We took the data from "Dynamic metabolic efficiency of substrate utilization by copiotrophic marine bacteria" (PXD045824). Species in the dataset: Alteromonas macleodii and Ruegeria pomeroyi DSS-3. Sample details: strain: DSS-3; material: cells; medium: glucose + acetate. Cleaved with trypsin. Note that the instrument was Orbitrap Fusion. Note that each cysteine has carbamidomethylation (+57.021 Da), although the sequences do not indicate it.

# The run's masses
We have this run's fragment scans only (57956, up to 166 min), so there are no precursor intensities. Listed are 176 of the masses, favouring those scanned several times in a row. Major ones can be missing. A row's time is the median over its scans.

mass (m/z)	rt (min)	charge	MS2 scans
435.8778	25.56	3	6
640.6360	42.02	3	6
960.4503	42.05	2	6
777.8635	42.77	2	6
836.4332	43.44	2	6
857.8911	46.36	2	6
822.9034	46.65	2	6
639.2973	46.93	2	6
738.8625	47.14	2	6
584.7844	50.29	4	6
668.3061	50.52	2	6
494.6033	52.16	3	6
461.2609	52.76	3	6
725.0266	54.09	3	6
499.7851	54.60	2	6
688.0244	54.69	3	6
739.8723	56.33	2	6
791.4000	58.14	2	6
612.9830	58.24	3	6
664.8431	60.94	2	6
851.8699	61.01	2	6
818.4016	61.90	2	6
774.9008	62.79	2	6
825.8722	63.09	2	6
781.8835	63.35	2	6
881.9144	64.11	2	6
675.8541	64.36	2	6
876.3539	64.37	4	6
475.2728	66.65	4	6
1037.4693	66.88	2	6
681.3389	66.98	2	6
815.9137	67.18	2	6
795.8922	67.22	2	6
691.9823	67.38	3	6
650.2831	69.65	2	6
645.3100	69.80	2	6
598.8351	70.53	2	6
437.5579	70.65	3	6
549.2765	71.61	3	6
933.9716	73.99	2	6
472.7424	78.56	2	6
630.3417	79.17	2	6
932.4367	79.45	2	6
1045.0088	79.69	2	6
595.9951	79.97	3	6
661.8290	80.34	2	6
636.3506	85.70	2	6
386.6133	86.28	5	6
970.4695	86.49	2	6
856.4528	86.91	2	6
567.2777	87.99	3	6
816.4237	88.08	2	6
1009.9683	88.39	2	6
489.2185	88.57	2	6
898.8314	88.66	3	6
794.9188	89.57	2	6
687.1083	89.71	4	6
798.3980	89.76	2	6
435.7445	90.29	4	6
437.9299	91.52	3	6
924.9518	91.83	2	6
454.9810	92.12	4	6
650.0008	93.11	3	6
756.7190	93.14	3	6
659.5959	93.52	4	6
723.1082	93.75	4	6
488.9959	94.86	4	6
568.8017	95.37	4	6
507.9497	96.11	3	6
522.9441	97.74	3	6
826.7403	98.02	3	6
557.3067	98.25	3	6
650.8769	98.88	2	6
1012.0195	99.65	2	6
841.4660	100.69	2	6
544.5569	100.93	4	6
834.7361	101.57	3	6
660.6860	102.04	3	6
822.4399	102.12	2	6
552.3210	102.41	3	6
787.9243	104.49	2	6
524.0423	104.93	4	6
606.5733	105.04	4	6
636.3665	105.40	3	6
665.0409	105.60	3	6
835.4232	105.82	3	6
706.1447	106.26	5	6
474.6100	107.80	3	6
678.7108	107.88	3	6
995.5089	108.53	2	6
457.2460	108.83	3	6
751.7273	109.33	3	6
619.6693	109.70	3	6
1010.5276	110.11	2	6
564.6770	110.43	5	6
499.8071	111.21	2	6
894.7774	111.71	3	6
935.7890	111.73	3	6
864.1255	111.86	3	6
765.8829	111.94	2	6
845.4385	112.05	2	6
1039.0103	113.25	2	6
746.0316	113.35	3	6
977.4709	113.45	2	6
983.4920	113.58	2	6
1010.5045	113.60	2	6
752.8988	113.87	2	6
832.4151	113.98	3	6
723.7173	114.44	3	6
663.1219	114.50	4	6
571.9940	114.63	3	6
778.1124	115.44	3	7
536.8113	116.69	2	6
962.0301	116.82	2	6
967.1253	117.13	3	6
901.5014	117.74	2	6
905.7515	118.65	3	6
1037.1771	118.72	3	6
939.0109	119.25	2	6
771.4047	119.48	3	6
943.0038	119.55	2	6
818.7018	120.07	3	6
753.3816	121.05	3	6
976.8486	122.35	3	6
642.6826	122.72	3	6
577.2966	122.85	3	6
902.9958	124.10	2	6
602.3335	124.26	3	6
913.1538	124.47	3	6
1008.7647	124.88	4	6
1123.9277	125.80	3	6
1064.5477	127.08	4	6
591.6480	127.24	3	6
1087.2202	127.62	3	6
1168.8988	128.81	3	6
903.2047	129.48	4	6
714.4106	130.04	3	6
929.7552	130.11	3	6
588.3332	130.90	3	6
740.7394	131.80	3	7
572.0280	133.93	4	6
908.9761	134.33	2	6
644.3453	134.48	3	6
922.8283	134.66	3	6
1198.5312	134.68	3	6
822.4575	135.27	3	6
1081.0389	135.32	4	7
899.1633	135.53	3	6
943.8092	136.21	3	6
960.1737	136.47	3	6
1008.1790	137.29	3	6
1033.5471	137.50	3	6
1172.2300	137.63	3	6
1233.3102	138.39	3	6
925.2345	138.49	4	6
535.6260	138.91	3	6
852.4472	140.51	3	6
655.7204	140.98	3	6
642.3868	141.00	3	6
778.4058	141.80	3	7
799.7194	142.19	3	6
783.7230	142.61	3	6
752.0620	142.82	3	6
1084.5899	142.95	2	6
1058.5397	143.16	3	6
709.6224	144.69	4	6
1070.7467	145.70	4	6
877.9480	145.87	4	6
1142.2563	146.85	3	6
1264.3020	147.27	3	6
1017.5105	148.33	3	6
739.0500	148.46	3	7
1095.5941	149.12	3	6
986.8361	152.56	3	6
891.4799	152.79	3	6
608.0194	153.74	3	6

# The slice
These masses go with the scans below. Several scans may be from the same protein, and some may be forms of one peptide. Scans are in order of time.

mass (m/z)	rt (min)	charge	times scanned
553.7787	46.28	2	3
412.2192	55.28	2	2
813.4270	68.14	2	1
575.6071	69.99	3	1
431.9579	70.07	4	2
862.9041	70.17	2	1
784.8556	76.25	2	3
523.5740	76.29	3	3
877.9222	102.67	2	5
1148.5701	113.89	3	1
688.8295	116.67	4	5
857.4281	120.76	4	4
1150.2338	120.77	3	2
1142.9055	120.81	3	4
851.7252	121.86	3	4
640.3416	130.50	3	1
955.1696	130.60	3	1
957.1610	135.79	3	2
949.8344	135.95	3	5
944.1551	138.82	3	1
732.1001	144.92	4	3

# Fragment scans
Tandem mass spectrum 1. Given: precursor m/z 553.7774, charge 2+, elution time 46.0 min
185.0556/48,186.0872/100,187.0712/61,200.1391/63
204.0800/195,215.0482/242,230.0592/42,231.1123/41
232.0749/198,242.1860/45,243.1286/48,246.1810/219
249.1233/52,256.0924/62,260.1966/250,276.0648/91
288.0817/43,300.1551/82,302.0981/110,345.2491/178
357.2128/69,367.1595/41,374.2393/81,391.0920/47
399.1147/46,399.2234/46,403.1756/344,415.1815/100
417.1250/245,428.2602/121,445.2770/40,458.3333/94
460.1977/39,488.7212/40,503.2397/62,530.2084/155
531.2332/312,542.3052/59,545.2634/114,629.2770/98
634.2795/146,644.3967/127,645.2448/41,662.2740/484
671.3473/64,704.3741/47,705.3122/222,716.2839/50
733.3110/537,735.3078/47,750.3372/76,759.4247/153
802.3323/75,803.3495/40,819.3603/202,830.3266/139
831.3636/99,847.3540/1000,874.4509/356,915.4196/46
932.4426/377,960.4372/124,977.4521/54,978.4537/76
Annotated peaks:
* 186.0872 = int(AN)
* 242.1860 = y2-H2O
* 260.1966 = y2
* 357.2128 = y3-NH3
* 367.1595 = b7++
* 374.2393 = y3
* 403.1756 = b3
* 445.2770 = y4
* 460.1977 = b4
* 503.2397 = a5
* 531.2332 = b5
* 545.2634 = precursor-NH3++
* 634.2795 = a6
* 645.2448 = b6-NH3
* 662.2740 = b6
* 704.3741 = y7
* 705.3122 = a7
* 716.2839 = b7-NH3
* 733.3110 = b7
* 819.3603 = a8
* 830.3266 = b8-NH3
* 847.3540 = b8
* 932.4426 = a9
* 960.4372 = b9
Match: RMDGAMANLK 0.99

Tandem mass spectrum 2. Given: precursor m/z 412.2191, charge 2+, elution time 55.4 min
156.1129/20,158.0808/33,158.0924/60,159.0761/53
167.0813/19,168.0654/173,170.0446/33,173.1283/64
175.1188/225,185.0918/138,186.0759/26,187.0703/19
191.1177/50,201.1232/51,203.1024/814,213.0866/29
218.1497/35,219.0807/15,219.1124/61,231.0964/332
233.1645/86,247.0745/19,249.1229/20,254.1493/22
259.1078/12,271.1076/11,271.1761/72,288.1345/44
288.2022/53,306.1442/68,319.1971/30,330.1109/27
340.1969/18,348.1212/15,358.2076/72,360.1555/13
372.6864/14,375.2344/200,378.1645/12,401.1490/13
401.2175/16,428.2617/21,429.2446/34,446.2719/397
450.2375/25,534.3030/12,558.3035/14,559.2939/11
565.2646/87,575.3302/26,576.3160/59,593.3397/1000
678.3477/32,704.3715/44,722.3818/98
Annotated peaks:
* 158.0924 = y1-NH3
* 159.0761 = int(AS)
* 173.1283 = int(SL-CO)
* 175.1188 = y1
* 191.1177 = int(FA-CO)
* 201.1232 = int(SL)
* 203.1024 = a2
* 213.0866 = b2-H2O
* 219.1124 = int(FA)
* 231.0964 = b2
* 271.1761 = y2-NH3
* 288.1345 = int(FAS-H2O)
* 288.2022 = y2
* 306.1442 = int(FAS)
* 358.2076 = y3-NH3
* 360.1555 = b3-H2O
* 375.2344 = y3
* 378.1645 = b3
* 428.2617 = y4-H2O
* 429.2446 = y4-NH3
* 446.2719 = y4
* 575.3302 = y5-H2O
* 576.3160 = y5-NH3
* 593.3397 = y5
* 704.3715 = y6-H2O
* 722.3818 = y6
Match: TEFASLR 0.99
Likely interfering peptide: FIDMTAK [z=2] - y2 218.1497, y3 319.1971, y4 450.2375, y5 565.2646, y6 678.3477

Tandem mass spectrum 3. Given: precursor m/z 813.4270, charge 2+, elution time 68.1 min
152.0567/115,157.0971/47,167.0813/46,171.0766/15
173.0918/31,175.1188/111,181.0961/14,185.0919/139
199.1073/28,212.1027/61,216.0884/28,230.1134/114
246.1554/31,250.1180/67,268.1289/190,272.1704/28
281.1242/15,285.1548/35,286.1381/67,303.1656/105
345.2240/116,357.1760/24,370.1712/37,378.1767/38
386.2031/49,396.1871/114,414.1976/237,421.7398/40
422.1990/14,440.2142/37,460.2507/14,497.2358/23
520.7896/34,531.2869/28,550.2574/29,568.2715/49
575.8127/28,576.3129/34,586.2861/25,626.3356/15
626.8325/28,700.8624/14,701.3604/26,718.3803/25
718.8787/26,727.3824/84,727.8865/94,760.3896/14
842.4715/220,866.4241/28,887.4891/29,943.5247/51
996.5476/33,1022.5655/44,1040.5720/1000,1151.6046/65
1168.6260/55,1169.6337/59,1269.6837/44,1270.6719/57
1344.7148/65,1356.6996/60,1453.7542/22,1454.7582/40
Annotated peaks:
* 157.0971 = int(PS-CO)
* 167.0813 = int(PS-H2O)
* 173.0918 = b2
* 175.1188 = y1
* 181.0961 = int(PT-H2O)
* 185.0919 = int(PS)
* 199.1073 = int(PT)
* 212.1027 = int(TQ-H2O)
* 230.1134 = int(TQ)
* 246.1554 = y2
* 268.1289 = int(PST-H2O)
* 286.1381 = int(PST)
* 345.2240 = y3
* 357.1760 = b4
* 414.1976 = int(PSTQ)
* 421.7398 = y8++
* 440.2142 = b5-H2O
* 460.2507 = y4
* 520.7896 = y10++
* 531.2869 = y5
* 568.2715 = b6-H2O
* 575.8127 = y11-H2O++
* 576.3129 = y11-H2O++ isotope
* 586.2861 = b6
* 626.3356 = y12-H2O++
* 626.8325 = y12-NH3++
* 718.3803 = y14-H2O++
* 718.8787 = y14-H2O++ isotope
* 727.3824 = y14++
* 727.8865 = y14++ isotope
* 842.4715 = y8
* 943.5247 = y9
* 1022.5655 = y10-H2O
* 1040.5720 = y10
* 1151.6046 = y11-NH3
* 1168.6260 = y11
* 1169.6337 = y11 isotope
* 1269.6837 = y12
* 1356.6996 = y13
* 1453.7542 = y14
Match: TAPSTQPTPTLADVAR 0.99

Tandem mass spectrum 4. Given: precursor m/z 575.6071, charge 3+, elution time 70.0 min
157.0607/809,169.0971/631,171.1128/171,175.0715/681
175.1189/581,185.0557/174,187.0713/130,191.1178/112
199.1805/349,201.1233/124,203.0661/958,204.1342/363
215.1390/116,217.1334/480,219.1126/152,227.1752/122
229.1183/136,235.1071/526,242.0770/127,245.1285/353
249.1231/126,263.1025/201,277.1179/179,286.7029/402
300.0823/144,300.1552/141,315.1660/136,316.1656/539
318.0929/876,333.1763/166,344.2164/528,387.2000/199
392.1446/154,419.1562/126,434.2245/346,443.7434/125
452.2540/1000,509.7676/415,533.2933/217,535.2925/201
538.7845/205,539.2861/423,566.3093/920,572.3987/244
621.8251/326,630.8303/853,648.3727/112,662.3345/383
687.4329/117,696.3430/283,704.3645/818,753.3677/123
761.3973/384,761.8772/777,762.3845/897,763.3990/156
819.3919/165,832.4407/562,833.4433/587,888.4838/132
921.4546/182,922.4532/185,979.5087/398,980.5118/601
Annotated peaks:
* 175.0715 = a2
* 175.1189 = y1
* 185.0557 = b2-H2O
* 201.1233 = int(LD-CO)
* 203.0661 = b2
* 229.1183 = int(LD)
* 235.1071 = int(DF-CO)
* 249.1231 = int(FE-CO)
* 263.1025 = int(DF)
* 277.1179 = int(FE)
* 286.7029 = y4++
* 300.0823 = b3-H2O
* 318.0929 = b3
* 344.2164 = y5++
* 392.1446 = int(DFE)
* 443.7434 = y7-NH3++
* 452.2540 = y7++
* 509.7676 = y8++
* 566.3093 = y9++
* 572.3987 = y4
* 621.8251 = y10-H2O++
* 630.8303 = y10++
* 704.3645 = y11++
* 753.3677 = y12-NH3++
* 761.8772 = y12++
* 762.3845 = y12++ isotope
* 819.3919 = y13++
Match: SDDFELDTDDLKRR 0.99

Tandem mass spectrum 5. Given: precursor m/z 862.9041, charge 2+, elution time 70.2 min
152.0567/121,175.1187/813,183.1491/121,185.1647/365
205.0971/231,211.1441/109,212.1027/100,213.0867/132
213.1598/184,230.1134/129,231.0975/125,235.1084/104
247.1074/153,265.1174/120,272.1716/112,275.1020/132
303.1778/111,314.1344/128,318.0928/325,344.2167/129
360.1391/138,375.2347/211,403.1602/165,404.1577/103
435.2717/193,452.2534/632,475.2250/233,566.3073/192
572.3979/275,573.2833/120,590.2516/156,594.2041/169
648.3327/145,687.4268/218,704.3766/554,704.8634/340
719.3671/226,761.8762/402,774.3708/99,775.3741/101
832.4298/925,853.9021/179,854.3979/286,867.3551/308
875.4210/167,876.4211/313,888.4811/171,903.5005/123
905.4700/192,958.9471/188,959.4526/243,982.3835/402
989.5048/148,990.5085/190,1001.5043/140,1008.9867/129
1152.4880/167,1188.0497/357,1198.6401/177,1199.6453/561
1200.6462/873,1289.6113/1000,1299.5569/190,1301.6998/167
Same neutral mass as scan 4, at another charge and at about the same time. Recurring here: that scan's b3, y1, y4, y7++, y9++ and y12++.
Annotated peaks:
* 175.1187 = y1
* 318.0928 = b3
* 452.2534 = y7++
* 566.3073 = y9++
* 572.3979 = y4
* 594.2041 = b5
* 687.4268 = y5
* 761.8762 = y12++
* 853.9021 = precursor-H2O++
* 854.3979 = precursor-NH3++
* 903.5005 = y7
* 1001.5043 = y8-NH3
Match: SDDFELDTDDLKRR 0.99
Likely interfering peptide: IVTEEVPRQQEEEDSVASADLSR [z=3] - b2 213.1598, y3 375.2347, y6 648.3327, y7 719.3671, y9 905.4700

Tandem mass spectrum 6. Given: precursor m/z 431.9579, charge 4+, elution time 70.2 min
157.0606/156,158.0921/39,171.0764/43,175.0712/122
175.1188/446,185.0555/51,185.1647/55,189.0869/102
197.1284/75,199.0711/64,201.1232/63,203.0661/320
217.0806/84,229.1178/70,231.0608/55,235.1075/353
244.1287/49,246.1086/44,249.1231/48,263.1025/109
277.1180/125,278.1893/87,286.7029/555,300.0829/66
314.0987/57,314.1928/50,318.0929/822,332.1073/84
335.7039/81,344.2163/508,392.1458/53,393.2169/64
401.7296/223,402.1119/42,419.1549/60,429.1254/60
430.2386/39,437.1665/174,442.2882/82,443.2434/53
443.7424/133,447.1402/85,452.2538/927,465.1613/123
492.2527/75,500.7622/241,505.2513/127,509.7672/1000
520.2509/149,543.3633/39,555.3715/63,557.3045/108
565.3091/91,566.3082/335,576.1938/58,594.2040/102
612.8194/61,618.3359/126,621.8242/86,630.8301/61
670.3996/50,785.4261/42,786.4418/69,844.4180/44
The same neutral mass as scan 4, in a different charge state and at about the same time. The peaks in common include that scan's b3, y1, y4++, y5++, y7++, y8++, y9++ and y10++.
Annotated peaks:
* 158.0921 = y1-NH3
* 175.0712 = a2
* 175.1188 = y1
* 185.0555 = b2-H2O
* 189.0869 = int(DT-CO)
* 199.0711 = int(DT-H2O)
* 201.1232 = int(LD-CO)
* 203.0661 = b2
* 217.0806 = int(DT)
* 229.1178 = int(LD)
* 231.0608 = int(DD)
* 235.1075 = int(DF-CO)
* 249.1231 = int(FE-CO)
* 263.1025 = int(DF)
* 277.1180 = int(FE)
* 278.1893 = y4-NH3++
* 286.7029 = y4++
* 300.0829 = b3-H2O
* 314.0987 = int(DTD-H2O)
* 314.1928 = y2-NH3
* 318.0929 = b3
* 332.1073 = int(DTD)
* 335.7039 = y5-NH3++
* 344.2163 = y5++
* 392.1458 = int(DFE)
* 393.2169 = y6-NH3++
* 401.7296 = y6++
* 437.1665 = a4
* 442.2882 = y3-NH3
* 443.2434 = y7-H2O++
* 443.7424 = y7-NH3++
* 452.2538 = y7++
* 465.1613 = b4
* 500.7622 = y8-H2O++
* 509.7672 = y8++
* 555.3715 = y4-NH3
* 557.3045 = y9-H2O++
* 566.3082 = y9++
* 576.1938 = b5-H2O
* 594.2040 = b5
* 621.8242 = y10-H2O++
* 630.8301 = y10++
* 670.3996 = y5-NH3
* 785.4261 = y6-NH3
Match: SDDFELDTDDLKRR 0.99

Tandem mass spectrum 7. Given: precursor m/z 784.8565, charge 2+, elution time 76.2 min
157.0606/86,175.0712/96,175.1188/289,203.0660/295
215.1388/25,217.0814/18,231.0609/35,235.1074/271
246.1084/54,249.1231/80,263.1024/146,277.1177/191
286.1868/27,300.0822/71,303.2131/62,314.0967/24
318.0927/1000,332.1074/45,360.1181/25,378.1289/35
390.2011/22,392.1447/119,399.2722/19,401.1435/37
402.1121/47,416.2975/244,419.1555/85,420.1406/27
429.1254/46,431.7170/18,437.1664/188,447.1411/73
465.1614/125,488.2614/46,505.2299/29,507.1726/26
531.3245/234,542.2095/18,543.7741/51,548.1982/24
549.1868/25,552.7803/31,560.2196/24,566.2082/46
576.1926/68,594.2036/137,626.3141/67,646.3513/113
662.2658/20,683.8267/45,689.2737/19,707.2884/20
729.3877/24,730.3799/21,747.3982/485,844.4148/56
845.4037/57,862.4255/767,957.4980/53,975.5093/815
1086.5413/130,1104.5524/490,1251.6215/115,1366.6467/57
Against scan 5, the neutral mass is about 156.10 Da lighter. Recurring here: that scan's b3, b5 and y1. Shifted by that mass, divided by the ion's charge: scan 5's y4 to 416.2975 (y3 here), y5 to 531.3245 (y4 here), y7 to 747.3982 (y6 here), y9++ to 488.2614 (y8++ here), y12++ to 683.8267 (y11++ here).
Annotated peaks:
* 175.0712 = a2
* 175.1188 = y1
* 203.0660 = b2
* 217.0814 = int(DT)
* 231.0609 = int(DD)
* 235.1074 = int(DF-CO)
* 249.1231 = int(FE-CO)
* 263.1024 = int(DF)
* 277.1177 = int(FE)
* 286.1868 = y2-NH3
* 300.0822 = b3-H2O
* 303.2131 = y2
* 314.0967 = int(DTD-H2O)
* 318.0927 = b3
* 332.1074 = int(DTD)
* 378.1289 = int(DDF)
* 390.2011 = int(FEL)
* 392.1447 = int(DFE)
* 399.2722 = y3-NH3
* 416.2975 = y3
* 431.7170 = y7++
* 437.1664 = a4
* 465.1614 = b4
* 488.2614 = y8++
* 505.2299 = int(DFEL)
* 507.1726 = int(DDFE)
* 531.3245 = y4
* 543.7741 = y9-H2O++
* 552.7803 = y9++
* 566.2082 = a5
* 576.1926 = b5-H2O
* 594.2036 = b5
* 626.3141 = y10++
* 646.3513 = y5
* 683.8267 = y11++
* 689.2737 = b6-H2O
* 707.2884 = b6
* 729.3877 = y6-H2O
* 747.3982 = y6
* 844.4148 = y7-H2O
* 845.4037 = y7-NH3
* 862.4255 = y7
* 957.4980 = y8-H2O
* 975.5093 = y8
* 1086.5413 = y9-H2O
* 1104.5524 = y9
* 1251.6215 = y10
* 1366.6467 = y11
Match: SDDFELDTDDLKR 0.99

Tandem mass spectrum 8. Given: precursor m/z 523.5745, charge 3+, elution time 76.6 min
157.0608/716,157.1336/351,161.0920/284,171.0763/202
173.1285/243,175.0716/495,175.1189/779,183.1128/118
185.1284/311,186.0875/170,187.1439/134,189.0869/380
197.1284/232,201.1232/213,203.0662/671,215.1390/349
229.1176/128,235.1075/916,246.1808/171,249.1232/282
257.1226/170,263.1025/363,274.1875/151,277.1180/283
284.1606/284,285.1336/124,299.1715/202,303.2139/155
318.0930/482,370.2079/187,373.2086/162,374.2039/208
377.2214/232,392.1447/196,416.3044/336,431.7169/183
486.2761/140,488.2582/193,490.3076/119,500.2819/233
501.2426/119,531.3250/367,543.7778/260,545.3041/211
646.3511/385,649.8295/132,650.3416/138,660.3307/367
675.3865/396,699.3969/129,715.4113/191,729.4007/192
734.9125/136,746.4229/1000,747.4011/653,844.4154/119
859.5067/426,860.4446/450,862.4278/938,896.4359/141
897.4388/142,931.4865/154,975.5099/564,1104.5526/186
The same neutral mass as scan 7, in a different charge state and at about the same time. Recurring here: scan 7's y4, y5, y6, y7, y7++, y8, y8++ and y9.
Annotated peaks:
* 175.0716 = a2
* 175.1189 = y1
* 203.0662 = b2
* 303.2139 = y2
* 318.0930 = b3
* 374.2039 = y6++
* 392.1447 = int(DFE)
* 431.7169 = y7++
* 488.2582 = y8++
* 531.3250 = y4
* 543.7778 = y9-H2O++
* 646.3511 = y5
* 747.4011 = y6
* 844.4154 = y7-H2O
* 862.4278 = y7
* 975.5099 = y8
* 1104.5526 = y9
Match: SDDFELDTDDLKR 0.99
Likely interfering peptide: STIANALMVK [z=2] - b2 189.0869, y2 246.1808, b4 373.2086, y3 377.2214, y4 490.3076, y6 675.3865, y7 746.4229, y8 859.5067

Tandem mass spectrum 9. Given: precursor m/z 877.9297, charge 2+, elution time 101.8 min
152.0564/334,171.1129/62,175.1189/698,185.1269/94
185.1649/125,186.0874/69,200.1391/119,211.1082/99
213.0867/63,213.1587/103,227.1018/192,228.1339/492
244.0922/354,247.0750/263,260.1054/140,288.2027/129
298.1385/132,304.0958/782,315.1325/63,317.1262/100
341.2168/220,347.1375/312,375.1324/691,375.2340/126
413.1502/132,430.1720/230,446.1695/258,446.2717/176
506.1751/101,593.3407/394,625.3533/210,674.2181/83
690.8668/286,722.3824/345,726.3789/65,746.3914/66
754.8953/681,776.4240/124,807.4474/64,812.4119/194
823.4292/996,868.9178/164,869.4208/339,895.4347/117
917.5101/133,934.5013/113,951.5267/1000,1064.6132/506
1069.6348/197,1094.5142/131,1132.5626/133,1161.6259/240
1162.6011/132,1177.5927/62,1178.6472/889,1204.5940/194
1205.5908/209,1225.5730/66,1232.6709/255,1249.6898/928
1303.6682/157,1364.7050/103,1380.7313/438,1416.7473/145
Relative to scan 2, the neutral mass is about 931.42 Da heavier. Recurring here: scan 2's y1, y2, y3, y4, y5 and y6.
Annotated peaks:
* 175.1189 = y1
* 186.0874 = int(AN)
* 200.1391 = int(NL-CO)
* 228.1339 = int(NL)
* 244.0922 = int(DGA)
* 247.0750 = b2
* 260.1054 = int(GAM)
* 288.2027 = y2
* 304.0958 = b3
* 317.1262 = int(MAN)
* 347.1375 = a4
* 375.1324 = b4
* 375.2340 = y3
* 446.2717 = y4
* 506.1751 = b5
* 593.3407 = y5
* 625.3533 = y11++
* 690.8668 = y12++
* 722.3824 = y6
* 726.3789 = y13++
* 746.3914 = y14-NH3++
* 754.8953 = y14++
* 812.4119 = y15++
* 823.4292 = y7
* 868.9178 = precursor-H2O++
* 869.4208 = precursor-NH3++
* 934.5013 = y8-NH3
* 951.5267 = y8
* 1064.6132 = y9
* 1161.6259 = y10-NH3
* 1178.6472 = y10
* 1232.6709 = y11-NH3
* 1249.6898 = y11
* 1380.7313 = y12
Match: MDGAMANLKTEFASLR 0.99

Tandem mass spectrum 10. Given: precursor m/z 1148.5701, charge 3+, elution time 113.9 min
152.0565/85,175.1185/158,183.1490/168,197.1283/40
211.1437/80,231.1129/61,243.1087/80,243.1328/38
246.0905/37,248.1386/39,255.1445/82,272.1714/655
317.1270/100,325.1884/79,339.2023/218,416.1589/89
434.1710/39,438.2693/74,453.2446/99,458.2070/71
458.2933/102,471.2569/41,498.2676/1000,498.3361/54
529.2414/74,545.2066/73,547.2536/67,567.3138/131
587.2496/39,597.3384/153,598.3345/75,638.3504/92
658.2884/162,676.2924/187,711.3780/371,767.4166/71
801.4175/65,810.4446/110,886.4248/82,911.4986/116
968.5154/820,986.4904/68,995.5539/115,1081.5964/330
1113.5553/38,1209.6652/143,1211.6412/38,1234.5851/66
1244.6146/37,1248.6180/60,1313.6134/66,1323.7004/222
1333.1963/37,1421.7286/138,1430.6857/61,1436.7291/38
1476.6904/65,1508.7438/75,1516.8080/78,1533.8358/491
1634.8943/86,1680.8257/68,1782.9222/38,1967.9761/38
Annotated peaks:
* 175.1185 = y1
* 183.1490 = int(PI-CO)
* 197.1283 = int(VP)
* 211.1437 = int(PI)
* 243.1087 = int(NQ)
* 243.1328 = int(LE)
* 255.1445 = y2-NH3
* 272.1714 = y2
* 325.1884 = int(PIN)
* 339.2023 = int(PIQ)
* 416.1589 = b5-H2O
* 434.1710 = b5
* 438.2693 = int(PIQV)
* 453.2446 = int(PINQ)
* 498.2676 = y4
* 529.2414 = b6-H2O
* 547.2536 = b6
* 567.3138 = int(PIQVE)
* 597.3384 = y5
* 638.3504 = int(PIQVEA)
* 658.2884 = b7-H2O
* 676.2924 = b7
* 711.3780 = y6
* 767.4166 = y14++
* 810.4446 = y7
* 886.4248 = b9
* 911.4986 = y8
* 968.5154 = y9
* 1081.5964 = y10
* 1113.5553 = b11
* 1209.6652 = y11
* 1323.7004 = y12
* 1476.6904 = b14
* 1516.8080 = y14-NH3
* 1533.8358 = y14
* 1634.8943 = y15
Match: ASGSMLEPIQVEAYGQM(ox)TPINQIGTVNVPEPR at M+1 0.90; else ASGSMLEPIQVEAYGQ(deam)M(ox)TPINQIGTVNVPEPR 0.05
Deamidation and a 13C precursor both add about 1 Da.

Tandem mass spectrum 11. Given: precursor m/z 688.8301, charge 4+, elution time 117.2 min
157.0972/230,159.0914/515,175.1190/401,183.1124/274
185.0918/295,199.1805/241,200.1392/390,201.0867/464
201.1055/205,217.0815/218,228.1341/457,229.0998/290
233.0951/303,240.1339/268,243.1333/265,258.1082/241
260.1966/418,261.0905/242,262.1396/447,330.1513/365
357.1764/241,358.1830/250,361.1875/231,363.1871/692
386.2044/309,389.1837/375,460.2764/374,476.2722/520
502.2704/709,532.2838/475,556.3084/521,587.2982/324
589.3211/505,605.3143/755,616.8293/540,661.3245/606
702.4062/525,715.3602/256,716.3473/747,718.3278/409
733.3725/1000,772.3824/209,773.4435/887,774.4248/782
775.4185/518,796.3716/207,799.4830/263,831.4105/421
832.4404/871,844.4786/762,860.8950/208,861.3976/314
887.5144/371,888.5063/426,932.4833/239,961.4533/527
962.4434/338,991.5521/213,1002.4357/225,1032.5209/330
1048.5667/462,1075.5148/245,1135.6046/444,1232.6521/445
Annotated peaks:
* 159.0914 = imm. W
* 183.1124 = b2-NH3
* 185.0918 = b4-NH3++
* 200.1392 = b2
* 262.1396 = y2
* 357.1764 = int(EVQ)
* 358.1830 = y6-H2O++
* 363.1871 = y3
* 386.2044 = b4
* 476.2722 = y4
* 556.3084 = b6
* 587.2982 = y5-H2O
* 605.3143 = y5
* 715.3602 = y6-H2O
* 716.3473 = y6-NH3
* 733.3725 = y6
* 772.3824 = b8
* 796.3716 = b14++
* 832.4404 = y7
* 860.8950 = b15++
* 861.3976 = b15++ isotope
* 1002.4357 = b10
* 1032.5209 = y9
Match: AKADGISEDDQKFWEAEVQELTDK 0.99
Likely interfering peptide: MEKIPMTPSGFAALEAELK [z=3] - y2 260.1966, b2 261.0905, b3 389.1837, y4 460.2764, b4 502.2704, y5 589.3211, y6 702.4062, y7 773.4435, b7 831.4105, y8 844.4786, y9 991.5521, y10 1048.5667, y11 1135.6046, y12 1232.6521

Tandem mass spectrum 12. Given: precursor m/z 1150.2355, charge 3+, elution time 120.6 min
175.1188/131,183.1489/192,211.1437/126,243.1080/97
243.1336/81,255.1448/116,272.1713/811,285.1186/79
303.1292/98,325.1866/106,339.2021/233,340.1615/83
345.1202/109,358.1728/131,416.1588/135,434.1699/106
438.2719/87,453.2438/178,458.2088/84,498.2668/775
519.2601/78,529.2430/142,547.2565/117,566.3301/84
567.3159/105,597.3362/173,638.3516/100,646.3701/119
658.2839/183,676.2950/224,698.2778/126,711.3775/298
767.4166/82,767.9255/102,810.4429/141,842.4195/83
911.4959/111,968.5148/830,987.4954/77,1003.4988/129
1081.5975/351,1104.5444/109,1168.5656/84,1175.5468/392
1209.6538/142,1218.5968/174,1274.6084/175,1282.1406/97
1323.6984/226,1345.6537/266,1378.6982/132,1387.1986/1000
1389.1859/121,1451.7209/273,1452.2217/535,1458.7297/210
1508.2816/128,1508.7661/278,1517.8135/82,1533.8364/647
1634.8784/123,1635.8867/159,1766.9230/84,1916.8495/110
Annotated peaks:
* 175.1188 = y1
* 183.1489 = int(PI-CO)
* 211.1437 = int(PI)
* 243.1080 = int(NQ)
* 243.1336 = int(LE)
* 255.1448 = y2-NH3
* 272.1713 = y2
* 285.1186 = b4-H2O
* 303.1292 = b4
* 325.1866 = int(PIN)
* 339.2021 = int(PIQ)
* 416.1588 = b5-H2O
* 434.1699 = b5
* 438.2719 = int(PIQV)
* 453.2438 = int(PINQ)
* 458.2088 = int(QMTP)
* 498.2668 = y4
* 519.2601 = a6
* 529.2430 = b6-H2O
* 547.2565 = b6
* 566.3301 = int(PINQI)
* 597.3362 = y5
* 658.2839 = b7-H2O
* 676.2950 = b7
* 711.3775 = y6
* 767.4166 = y14++
* 810.4429 = y7
* 911.4959 = y8
* 968.5148 = y9
* 1081.5975 = y10
* 1168.5656 = y21++
* 1209.6538 = y11
* 1282.1406 = y23++
* 1323.6984 = y12
* 1378.6982 = y25-NH3++
* 1387.1986 = y25++
* 1451.7209 = y26++
* 1452.2217 = y26++ isotope
* 1533.8364 = y14
* 1634.8784 = y15
* 1635.8867 = y15 isotope
Match: ASGSMLEPIQVEAYGQMTPINQIGTVNVPEPR with a sodium ion in place of a proton (+21.982 Da); the site is not settled 0.90

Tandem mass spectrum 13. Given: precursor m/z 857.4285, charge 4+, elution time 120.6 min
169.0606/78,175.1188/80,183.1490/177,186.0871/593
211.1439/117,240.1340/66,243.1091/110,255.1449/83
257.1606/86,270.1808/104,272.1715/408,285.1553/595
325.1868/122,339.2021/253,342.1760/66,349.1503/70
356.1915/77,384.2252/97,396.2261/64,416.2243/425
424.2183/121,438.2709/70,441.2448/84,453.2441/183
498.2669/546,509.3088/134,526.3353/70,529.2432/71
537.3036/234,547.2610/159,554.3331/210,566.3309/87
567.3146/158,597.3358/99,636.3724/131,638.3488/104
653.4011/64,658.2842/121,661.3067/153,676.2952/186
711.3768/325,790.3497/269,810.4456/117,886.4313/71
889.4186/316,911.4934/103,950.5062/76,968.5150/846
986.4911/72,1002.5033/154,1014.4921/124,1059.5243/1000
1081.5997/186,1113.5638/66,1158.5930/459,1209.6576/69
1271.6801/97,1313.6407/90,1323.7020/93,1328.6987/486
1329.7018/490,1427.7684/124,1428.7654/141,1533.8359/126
Against scan 12, this peptide measures about 22.00 Da lighter. The peaks in common include scan 12's y6, y7, y8, y9, y10, y11, y12 and y14.
Annotated peaks:
* 175.1188 = y1
* 255.1449 = y2-NH3
* 272.1715 = y2
* 325.1868 = int(PIN)
* 339.2021 = int(PIQ)
* 349.1503 = int(YGQ)
* 356.1915 = y6++
* 438.2709 = int(PIQV)
* 453.2441 = int(PINQ)
* 498.2669 = y4
* 529.2432 = b6-H2O
* 566.3309 = int(PINQI)
* 567.3146 = int(PIQVE)
* 597.3358 = y5
* 638.3488 = int(PIQVEA)
* 658.2842 = b7-H2O
* 676.2952 = b7
* 711.3768 = y6
* 810.4456 = y7
* 886.4313 = b9
* 911.4934 = y8
* 950.5062 = y9-H2O
* 968.5150 = y9
* 986.4911 = a10
* 1014.4921 = b10
* 1081.5997 = y10
* 1113.5638 = b11
* 1209.6576 = y11
* 1313.6407 = b13
* 1323.7020 = y12
* 1533.8359 = y14
Match: ASGSMLEPIQVEAYGQMTPINQIGTVNVPEPR 0.99

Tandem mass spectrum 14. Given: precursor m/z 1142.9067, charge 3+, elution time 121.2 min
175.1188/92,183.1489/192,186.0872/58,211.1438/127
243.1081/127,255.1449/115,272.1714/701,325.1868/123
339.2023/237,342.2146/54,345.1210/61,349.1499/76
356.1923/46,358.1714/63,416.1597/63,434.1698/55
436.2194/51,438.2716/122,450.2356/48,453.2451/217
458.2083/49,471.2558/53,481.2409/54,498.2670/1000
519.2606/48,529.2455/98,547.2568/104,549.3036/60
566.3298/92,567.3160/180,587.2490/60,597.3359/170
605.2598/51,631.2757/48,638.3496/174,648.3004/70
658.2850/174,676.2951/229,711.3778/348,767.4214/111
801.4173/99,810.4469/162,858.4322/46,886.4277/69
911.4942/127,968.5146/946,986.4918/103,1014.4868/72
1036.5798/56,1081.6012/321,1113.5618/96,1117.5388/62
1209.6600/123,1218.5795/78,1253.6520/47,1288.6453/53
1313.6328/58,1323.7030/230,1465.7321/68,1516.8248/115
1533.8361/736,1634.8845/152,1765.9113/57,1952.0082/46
Same neutral mass as scan 13, in a different charge state. Shared peaks include scan 13's y6++, y7, y8, y9, y10, y11, y12 and y14.
Annotated peaks:
* 175.1188 = y1
* 183.1489 = int(PI-CO)
* 186.0872 = int(GQ)
* 211.1438 = int(PI)
* 243.1081 = int(NQ)
* 255.1449 = y2-NH3
* 272.1714 = y2
* 325.1868 = int(PIN)
* 339.2023 = int(PIQ)
* 349.1499 = int(YGQ)
* 356.1923 = y6++
* 416.1597 = b5-H2O
* 434.1698 = b5
* 438.2716 = int(PIQV)
* 453.2451 = int(PINQ)
* 458.2083 = int(QMTP)
* 481.2409 = y4-NH3
* 498.2670 = y4
* 519.2606 = a6
* 529.2455 = b6-H2O
* 547.2568 = b6
* 566.3298 = int(PINQI)
* 567.3160 = int(PIQVE)
* 597.3359 = y5
* 638.3496 = int(PIQVEA)
* 648.3004 = a7
* 658.2850 = b7-H2O
* 676.2951 = b7
* 711.3778 = y6
* 767.4214 = y14++
* 810.4469 = y7
* 858.4322 = a9
* 886.4277 = b9
* 911.4942 = y8
* 968.5146 = y9
* 986.4918 = a10
* 1014.4868 = b10
* 1081.6012 = y10
* 1113.5618 = b11
* 1209.6600 = y11
* 1313.6328 = b13
* 1323.7030 = y12
* 1533.8361 = y14
* 1634.8845 = y15
* 1765.9113 = y16
Match: ASGSMLEPIQVEAYGQMTPINQIGTVNVPEPR 0.99

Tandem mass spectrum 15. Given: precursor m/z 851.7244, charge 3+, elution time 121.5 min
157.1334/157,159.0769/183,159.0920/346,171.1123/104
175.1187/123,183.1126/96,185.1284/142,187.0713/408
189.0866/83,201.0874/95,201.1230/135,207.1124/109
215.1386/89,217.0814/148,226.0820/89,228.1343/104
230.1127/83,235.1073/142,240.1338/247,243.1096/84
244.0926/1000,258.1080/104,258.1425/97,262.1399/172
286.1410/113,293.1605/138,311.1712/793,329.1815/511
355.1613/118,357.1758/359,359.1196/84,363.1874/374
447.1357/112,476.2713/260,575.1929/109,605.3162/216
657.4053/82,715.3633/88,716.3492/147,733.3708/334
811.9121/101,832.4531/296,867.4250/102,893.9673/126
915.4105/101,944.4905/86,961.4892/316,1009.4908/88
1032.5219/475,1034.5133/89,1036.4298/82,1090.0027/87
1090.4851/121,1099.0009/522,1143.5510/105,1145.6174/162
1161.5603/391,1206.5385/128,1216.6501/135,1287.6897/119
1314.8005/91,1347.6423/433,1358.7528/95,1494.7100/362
Compared with scan 11, this peptide measures about 199.14 Da lighter. Shared peaks include that scan's y2, y3, y4, y5, y6 and y9. Moved by the same mass: scan 11's b6 to 357.1758 (b4 here).
Annotated peaks:
* 159.0769 = a2
* 159.0920 = imm. W
* 171.1123 = int(GI)
* 183.1126 = int(IS-H2O)
* 187.0713 = b2
* 189.0866 = int(SE-CO)
* 201.0874 = int(EA)
* 201.1230 = int(IS)
* 215.1386 = int(LT)
* 217.0814 = int(SE)
* 226.0820 = b3-H2O
* 228.1343 = int(VQ)
* 230.1127 = int(QE-CO)
* 240.1338 = int(GIS-H2O)
* 244.0926 = b3
* 258.1080 = int(QE)
* 258.1425 = int(GIS)
* 262.1399 = y2
* 286.1410 = int(DGI)
* 329.1815 = a4
* 357.1758 = b4
* 359.1196 = int(DDQ)
* 363.1874 = y3
* 447.1357 = int(SEDD)
* 476.2713 = y4
* 605.3162 = y5
* 715.3633 = y6-H2O
* 716.3492 = y6-NH3
* 733.3708 = y6
* 811.9121 = y13++
* 867.4250 = y14-NH3++
* 961.4892 = y8
* 1032.5219 = y9
* 1090.0027 = y18-H2O++
* 1090.4851 = y18-NH3++
* 1099.0009 = y18++
* 1143.5510 = y10-H2O
* 1161.5603 = y10
* 1347.6423 = y11
* 1494.7100 = y12
Match: ADGISEDDQKFWEAEVQELTDK 0.99

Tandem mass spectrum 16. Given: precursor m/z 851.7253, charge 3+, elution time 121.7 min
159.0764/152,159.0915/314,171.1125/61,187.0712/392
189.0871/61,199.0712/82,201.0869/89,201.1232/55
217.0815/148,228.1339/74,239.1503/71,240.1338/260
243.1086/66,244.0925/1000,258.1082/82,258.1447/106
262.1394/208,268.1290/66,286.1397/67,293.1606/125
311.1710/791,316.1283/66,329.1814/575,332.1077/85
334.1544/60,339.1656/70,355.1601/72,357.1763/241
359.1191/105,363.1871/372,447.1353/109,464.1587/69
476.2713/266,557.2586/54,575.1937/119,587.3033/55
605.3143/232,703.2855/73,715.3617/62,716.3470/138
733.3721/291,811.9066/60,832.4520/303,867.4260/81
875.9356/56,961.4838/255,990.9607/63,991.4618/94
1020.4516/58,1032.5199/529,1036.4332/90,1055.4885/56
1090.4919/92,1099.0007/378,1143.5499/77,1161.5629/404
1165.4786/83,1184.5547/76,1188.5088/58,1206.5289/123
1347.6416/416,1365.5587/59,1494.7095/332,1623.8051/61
Same precursor as scan 15 and at about the same time. Shared peaks include scan 15's y6, y8, y9, y10, y11, y12, y13++ and y18++.
Annotated peaks:
* 159.0764 = a2
* 159.0915 = imm. W
* 171.1125 = int(GI)
* 187.0712 = b2
* 189.0871 = int(SE-CO)
* 199.0712 = int(SE-H2O)
* 201.0869 = int(EA)
* 201.1232 = int(IS)
* 217.0815 = int(SE)
* 228.1339 = int(VQ)
* 240.1338 = int(GIS-H2O)
* 244.0925 = b3
* 258.1082 = int(QE)
* 258.1447 = int(GIS)
* 262.1394 = y2
* 286.1397 = int(DGI)
* 316.1283 = int(WE)
* 329.1814 = a4
* 332.1077 = int(SED)
* 334.1544 = int(FW)
* 339.1656 = b4-H2O
* 357.1763 = b4
* 359.1191 = int(DDQ)
* 363.1871 = y3
* 447.1353 = int(SEDD)
* 476.2713 = y4
* 587.3033 = y5-H2O
* 605.3143 = y5
* 715.3617 = y6-H2O
* 716.3470 = y6-NH3
* 733.3721 = y6
* 811.9066 = y13++
* 867.4260 = y14-NH3++
* 875.9356 = y14++
* 961.4838 = y8
* 990.9607 = y16++
* 991.4618 = y16++ isotope
* 1032.5199 = y9
* 1055.4885 = y17++
* 1090.4919 = y18-NH3++
* 1099.0007 = y18++
* 1143.5499 = y10-H2O
* 1161.5629 = y10
* 1188.5088 = b11-H2O
* 1206.5289 = b11
* 1347.6416 = y11
* 1494.7095 = y12
Match: ADGISEDDQKFWEAEVQELTDK 0.99

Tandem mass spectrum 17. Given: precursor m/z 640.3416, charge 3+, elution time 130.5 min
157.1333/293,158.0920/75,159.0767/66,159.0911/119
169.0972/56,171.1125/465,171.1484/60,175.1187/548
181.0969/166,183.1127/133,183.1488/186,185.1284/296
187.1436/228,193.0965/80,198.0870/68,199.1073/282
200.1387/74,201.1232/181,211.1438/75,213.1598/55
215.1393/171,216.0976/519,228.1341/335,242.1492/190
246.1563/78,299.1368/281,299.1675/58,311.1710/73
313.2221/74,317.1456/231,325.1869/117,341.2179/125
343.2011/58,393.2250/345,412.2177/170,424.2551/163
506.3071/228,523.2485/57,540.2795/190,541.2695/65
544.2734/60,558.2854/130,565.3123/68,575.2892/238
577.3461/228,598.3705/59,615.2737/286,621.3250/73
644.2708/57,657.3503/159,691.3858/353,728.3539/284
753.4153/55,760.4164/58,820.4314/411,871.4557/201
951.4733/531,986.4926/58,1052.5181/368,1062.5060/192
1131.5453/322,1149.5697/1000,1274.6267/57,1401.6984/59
Annotated peaks:
* 157.1333 = int(AI-CO)
* 158.0920 = y1-NH3
* 171.1125 = int(IG)
* 175.1187 = y1
* 181.0969 = int(PT-H2O)
* 183.1488 = int(IP-CO)
* 185.1284 = int(AI)
* 187.1436 = int(TI-CO)
* 198.0870 = b2-H2O
* 199.1073 = int(PT)
* 211.1438 = int(IP)
* 213.1598 = int(VI)
* 215.1393 = int(TI)
* 216.0976 = b2
* 228.1341 = int(GAV)
* 242.1492 = int(IGA)
* 246.1563 = y2
* 299.1368 = b3-H2O
* 317.1456 = b3
* 341.2179 = int(IGAV)
* 393.2250 = y3
* 412.2177 = b4-H2O
* 506.3071 = y4
* 540.2795 = b6-H2O
* 558.2854 = b6
* 575.2892 = y10++
* 577.3461 = y5
* 644.2708 = int(PTMENA)
* 657.3503 = b7
* 691.3858 = y6
* 753.4153 = b8-NH3
* 820.4314 = y7
* 951.4733 = y8
* 1052.5181 = y9
* 1149.5697 = y10
Match: TNTIGAVIPTMENAIFAR 0.99

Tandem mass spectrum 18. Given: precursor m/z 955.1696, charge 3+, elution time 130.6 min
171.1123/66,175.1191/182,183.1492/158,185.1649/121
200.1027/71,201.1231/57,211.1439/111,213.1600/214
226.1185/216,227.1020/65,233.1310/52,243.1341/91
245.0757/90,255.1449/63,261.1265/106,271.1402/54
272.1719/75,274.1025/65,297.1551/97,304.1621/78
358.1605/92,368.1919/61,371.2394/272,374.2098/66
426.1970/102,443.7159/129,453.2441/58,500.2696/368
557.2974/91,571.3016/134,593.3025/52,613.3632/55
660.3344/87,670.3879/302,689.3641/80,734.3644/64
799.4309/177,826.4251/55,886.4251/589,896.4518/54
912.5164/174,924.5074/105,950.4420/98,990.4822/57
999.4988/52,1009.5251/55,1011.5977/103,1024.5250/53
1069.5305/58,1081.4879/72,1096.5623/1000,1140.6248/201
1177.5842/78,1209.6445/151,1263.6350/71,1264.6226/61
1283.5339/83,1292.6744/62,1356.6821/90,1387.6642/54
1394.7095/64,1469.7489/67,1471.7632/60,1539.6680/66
Annotated peaks:
* 175.1191 = y1
* 274.1025 = b3
* 304.1621 = y2
* 374.2098 = int(IIM(ox))
* 426.1970 = b5-H2O
* 443.7159 = y7++
* 453.2441 = int(INPQ)
* 557.2974 = b6
* 660.3344 = y5
* 886.4251 = y7
* 896.4518 = b9
* 999.4988 = y8
* 1009.5251 = b10
* 1096.5623 = y9
* 1209.6445 = y10
* 1263.6350 = b13-H2O
* 1264.6226 = b13-NH3
* 1292.6744 = y11-CH4SO
* 1356.6821 = y11
* 1394.7095 = b14
* 1469.7489 = y12
Match: ESGLGINPQLNGTIIM(ox)LPIPELNEER 0.99

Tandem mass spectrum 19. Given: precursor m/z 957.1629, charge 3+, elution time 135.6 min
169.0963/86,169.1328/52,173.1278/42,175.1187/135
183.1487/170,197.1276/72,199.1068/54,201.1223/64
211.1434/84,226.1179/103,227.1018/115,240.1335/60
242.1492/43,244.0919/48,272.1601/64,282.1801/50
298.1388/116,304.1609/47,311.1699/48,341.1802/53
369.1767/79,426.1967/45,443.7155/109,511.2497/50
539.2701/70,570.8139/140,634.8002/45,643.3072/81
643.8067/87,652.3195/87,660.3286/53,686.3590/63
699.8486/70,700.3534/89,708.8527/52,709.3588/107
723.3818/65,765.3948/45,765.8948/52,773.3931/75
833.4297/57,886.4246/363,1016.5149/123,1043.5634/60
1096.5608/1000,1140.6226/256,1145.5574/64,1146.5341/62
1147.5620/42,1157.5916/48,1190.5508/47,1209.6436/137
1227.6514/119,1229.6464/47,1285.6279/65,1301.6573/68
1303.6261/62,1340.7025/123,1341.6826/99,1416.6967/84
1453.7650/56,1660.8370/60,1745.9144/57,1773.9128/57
Annotated peaks:
* 175.1187 = y1
* 183.1487 = int(LP-CO)
* 199.1068 = int(PE-CO)
* 211.1434 = int(LP)
* 226.1179 = int(PQ)
* 227.1018 = int(PE)
* 242.1492 = int(QL)
* 244.0919 = int(NE)
* 272.1601 = int(GTI)
* 304.1609 = y2
* 443.7155 = y7++
* 643.3072 = y5-NH3
* 660.3286 = y5
* 886.4246 = y7
* 1096.5608 = y9
* 1145.5574 = b11
* 1209.6436 = y10
* 1303.6261 = b13
* 1416.6967 = b14
* 1453.7650 = y12
* 1660.8370 = b16
* 1745.9144 = a17
* 1773.9128 = b17
Match: ESGLGINPQLNGTIIMLPIPELNEER and a sodium ion in place of a proton (+21.982 Da), position not fixed by the fragments 0.40

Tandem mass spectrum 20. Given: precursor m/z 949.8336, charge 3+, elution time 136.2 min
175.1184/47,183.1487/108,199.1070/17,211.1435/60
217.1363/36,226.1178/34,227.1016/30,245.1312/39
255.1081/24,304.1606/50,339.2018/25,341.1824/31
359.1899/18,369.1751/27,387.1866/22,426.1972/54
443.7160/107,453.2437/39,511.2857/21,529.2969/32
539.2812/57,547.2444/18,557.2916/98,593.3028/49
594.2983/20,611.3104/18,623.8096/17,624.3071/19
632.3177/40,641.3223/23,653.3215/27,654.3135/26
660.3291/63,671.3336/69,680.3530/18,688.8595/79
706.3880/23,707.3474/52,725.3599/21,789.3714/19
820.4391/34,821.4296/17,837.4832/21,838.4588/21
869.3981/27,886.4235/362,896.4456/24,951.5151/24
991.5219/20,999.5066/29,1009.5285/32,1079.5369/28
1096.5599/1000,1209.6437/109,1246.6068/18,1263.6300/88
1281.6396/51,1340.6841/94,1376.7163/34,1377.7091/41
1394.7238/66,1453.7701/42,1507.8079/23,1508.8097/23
Relative to scan 18, the neutral mass is about 16.01 Da lighter. Shared peaks include that scan's y1, y2, y5, y7, y7++, y8, y9 and y10. Shifted by that mass: scan 18's y11 to 1340.6841, y12 to 1453.7701.
Annotated peaks:
* 175.1184 = y1
* 183.1487 = int(LP-CO)
* 199.1070 = int(PE-CO)
* 211.1435 = int(LP)
* 217.1363 = int(IM-CO)
* 226.1178 = int(PQ)
* 227.1016 = int(PE)
* 245.1312 = int(IM)
* 304.1606 = y2
* 339.2018 = int(PQL)
* 359.1899 = a4
* 369.1751 = b4-H2O
* 387.1866 = b4
* 426.1972 = b5-H2O
* 443.7160 = y7++
* 453.2437 = int(INPQ)
* 529.2969 = a6
* 539.2812 = b6-H2O
* 547.2444 = y4
* 557.2916 = b6
* 611.3104 = int(PQLNGT)
* 653.3215 = b7-H2O
* 654.3135 = b7-NH3
* 660.3291 = y5
* 671.3336 = b7
* 789.3714 = y6
* 869.3981 = y7-NH3
* 886.4235 = y7
* 896.4456 = b9
* 991.5219 = b10-H2O
* 999.5066 = y8
* 1009.5285 = b10
* 1079.5369 = y9-NH3
* 1096.5599 = y9
* 1209.6437 = y10
* 1263.6300 = b13-H2O
* 1281.6396 = b13
* 1340.6841 = y11
* 1376.7163 = b14-H2O
* 1377.7091 = b14-NH3
* 1394.7238 = b14
* 1453.7701 = y12
* 1507.8079 = b15
* 1508.8097 = b15 isotope
Match: ESGLGINPQLNGTIIMLPIPELNEER 0.99

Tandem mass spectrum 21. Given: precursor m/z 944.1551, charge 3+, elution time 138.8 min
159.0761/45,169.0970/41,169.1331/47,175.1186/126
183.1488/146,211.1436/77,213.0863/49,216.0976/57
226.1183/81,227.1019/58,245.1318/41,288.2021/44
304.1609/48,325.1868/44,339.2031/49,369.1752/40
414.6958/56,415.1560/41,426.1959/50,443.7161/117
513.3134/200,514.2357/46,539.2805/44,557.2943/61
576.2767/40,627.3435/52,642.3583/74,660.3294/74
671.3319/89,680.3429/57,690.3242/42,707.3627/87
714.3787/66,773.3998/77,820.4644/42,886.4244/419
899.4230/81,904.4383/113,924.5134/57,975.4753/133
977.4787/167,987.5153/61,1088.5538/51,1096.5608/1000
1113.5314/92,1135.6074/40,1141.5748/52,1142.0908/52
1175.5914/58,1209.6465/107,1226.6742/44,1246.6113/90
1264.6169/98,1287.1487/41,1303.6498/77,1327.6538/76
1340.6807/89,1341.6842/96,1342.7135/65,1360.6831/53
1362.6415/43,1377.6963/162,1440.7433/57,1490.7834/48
Annotated peaks:
* 159.0761 = int(GT)
* 175.1186 = y1
* 183.1488 = int(LP-CO)
* 211.1436 = int(LP)
* 226.1183 = int(PQ)
* 227.1019 = int(PE)
* 245.1318 = int(IM)
* 304.1609 = y2
* 325.1868 = int(INP)
* 339.2031 = int(PQL)
* 369.1752 = b4-H2O
* 426.1959 = b5-H2O
* 443.7161 = y7++
* 539.2805 = b6-H2O
* 557.2943 = b6
* 660.3294 = y5
* 671.3319 = b7
* 886.4244 = y7
* 1096.5608 = y9
* 1209.6465 = y10
* 1246.6113 = b13-H2O
* 1264.6169 = b13
* 1340.6807 = y11
* 1341.6842 = y11 isotope
* 1360.6831 = b14-NH3
* 1377.6963 = b14
* 1490.7834 = b15
Match: ESGLGINPQLN(-nh3)GTIIMLPIPELNEER 0.15; else ESGLGINPQ(-nh3)LNGTIIMLPIPELNEER 0.10; else ESGLGIN(-nh3)PQLNGTIIMLPIPELNEER 0.10
The peaks do not settle the modification site.

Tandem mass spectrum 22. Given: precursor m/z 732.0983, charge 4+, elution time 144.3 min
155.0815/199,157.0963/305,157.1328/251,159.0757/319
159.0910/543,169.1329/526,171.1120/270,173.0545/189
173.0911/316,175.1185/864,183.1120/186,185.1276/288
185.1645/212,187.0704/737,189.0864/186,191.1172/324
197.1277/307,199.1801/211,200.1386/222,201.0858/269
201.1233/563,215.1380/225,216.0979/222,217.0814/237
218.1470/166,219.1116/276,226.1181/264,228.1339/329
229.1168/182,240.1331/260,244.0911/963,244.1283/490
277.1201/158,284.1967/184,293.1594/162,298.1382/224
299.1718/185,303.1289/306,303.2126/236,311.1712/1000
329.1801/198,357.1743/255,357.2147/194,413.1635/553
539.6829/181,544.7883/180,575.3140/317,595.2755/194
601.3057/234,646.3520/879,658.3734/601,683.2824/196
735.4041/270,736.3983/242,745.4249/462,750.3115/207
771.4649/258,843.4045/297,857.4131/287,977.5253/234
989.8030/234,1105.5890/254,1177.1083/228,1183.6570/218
Compared with scan 16, this peptide measures about 372.21 Da heavier. The peaks in common include scan 16's b2, b3 and b4. Shifted by that mass: that scan's y3 to 735.4041 (y6 here), y5 to 977.5253 (y8 here), y6 to 1105.5890 (y9 here).
Annotated peaks:
* 159.0757 = a2
* 159.0910 = imm. W
* 187.0704 = b2
* 216.0979 = a3
* 244.0911 = b3
* 329.1801 = a4
* 357.1743 = b4
* 544.7883 = y9-NH3++
* 735.4041 = y6
* 977.5253 = y8
* 1105.5890 = y9
Match: ADGISEDDQKFWEAEVQELTDKMIK 0.85

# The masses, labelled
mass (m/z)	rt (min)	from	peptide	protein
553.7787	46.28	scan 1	RMDGAMANLK	frr
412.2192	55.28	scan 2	TEFASLR	frr
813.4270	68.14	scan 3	TAPSTQPTPTLADVAR	hpsR
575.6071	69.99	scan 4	SDDFELDTDDLKRR	frr
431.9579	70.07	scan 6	SDDFELDTDDLKRR	frr
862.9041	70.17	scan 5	SDDFELDTDDLKRR	frr
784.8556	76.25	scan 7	SDDFELDTDDLKR	frr
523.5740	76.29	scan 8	SDDFELDTDDLKR	frr
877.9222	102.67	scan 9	MDGAMANLKTEFASLR	frr
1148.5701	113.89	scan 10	ASGSMLEPIQVEAYGQM(ox)TPINQIGTVNVPEPR at M+1	frr
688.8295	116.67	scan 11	AKADGISEDDQKFWEAEVQELTDK	frr
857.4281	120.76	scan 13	ASGSMLEPIQVEAYGQMTPINQIGTVNVPEPR	frr
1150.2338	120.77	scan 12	ASGSMLEPIQVEAYGQMTPINQIGTVNVPEPR plus a sodium ion in place of a proton (+21.982 Da), site not determined	frr
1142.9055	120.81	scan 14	ASGSMLEPIQVEAYGQMTPINQIGTVNVPEPR	frr
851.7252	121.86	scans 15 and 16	ADGISEDDQKFWEAEVQELTDK	frr
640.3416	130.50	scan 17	TNTIGAVIPTMENAIFAR	hpsR
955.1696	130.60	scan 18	ESGLGINPQLNGTIIM(ox)LPIPELNEER	frr
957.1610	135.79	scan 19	ESGLGINPQLNGTIIMLPIPELNEER and a sodium ion in place of a proton (+21.982 Da), position not fixed by the fragments (only a guess)	frr, if the peptide is right
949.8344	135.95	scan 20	ESGLGINPQLNGTIIMLPIPELNEER	frr
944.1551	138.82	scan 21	ESGLGINPQLN(-nh3)GTIIMLPIPELNEER (only a guess)	frr, if the peptide is right
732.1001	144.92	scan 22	ADGISEDDQKFWEAEVQELTDKMIK	frr

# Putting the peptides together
- Scans 1, 2, 4, 5, 6, 7, 8, 9, 10, 11, 12, 13, 14, 15, 16, 18, 20 and 22: 10 peptides of Ribosome-recycling factor (frr, Q5LSV2). These scans cover residues 2-31, 35-66, 87-112 and 145-171 of its 187 residues. Scans 19 and 21 may belong here too.
- Scans 3 and 17: 2 peptides of Transcriptional regulator, LacI family (hpsR, Q5LVV5). These scans cover residues 2-17 and 67-84 of its 342 residues.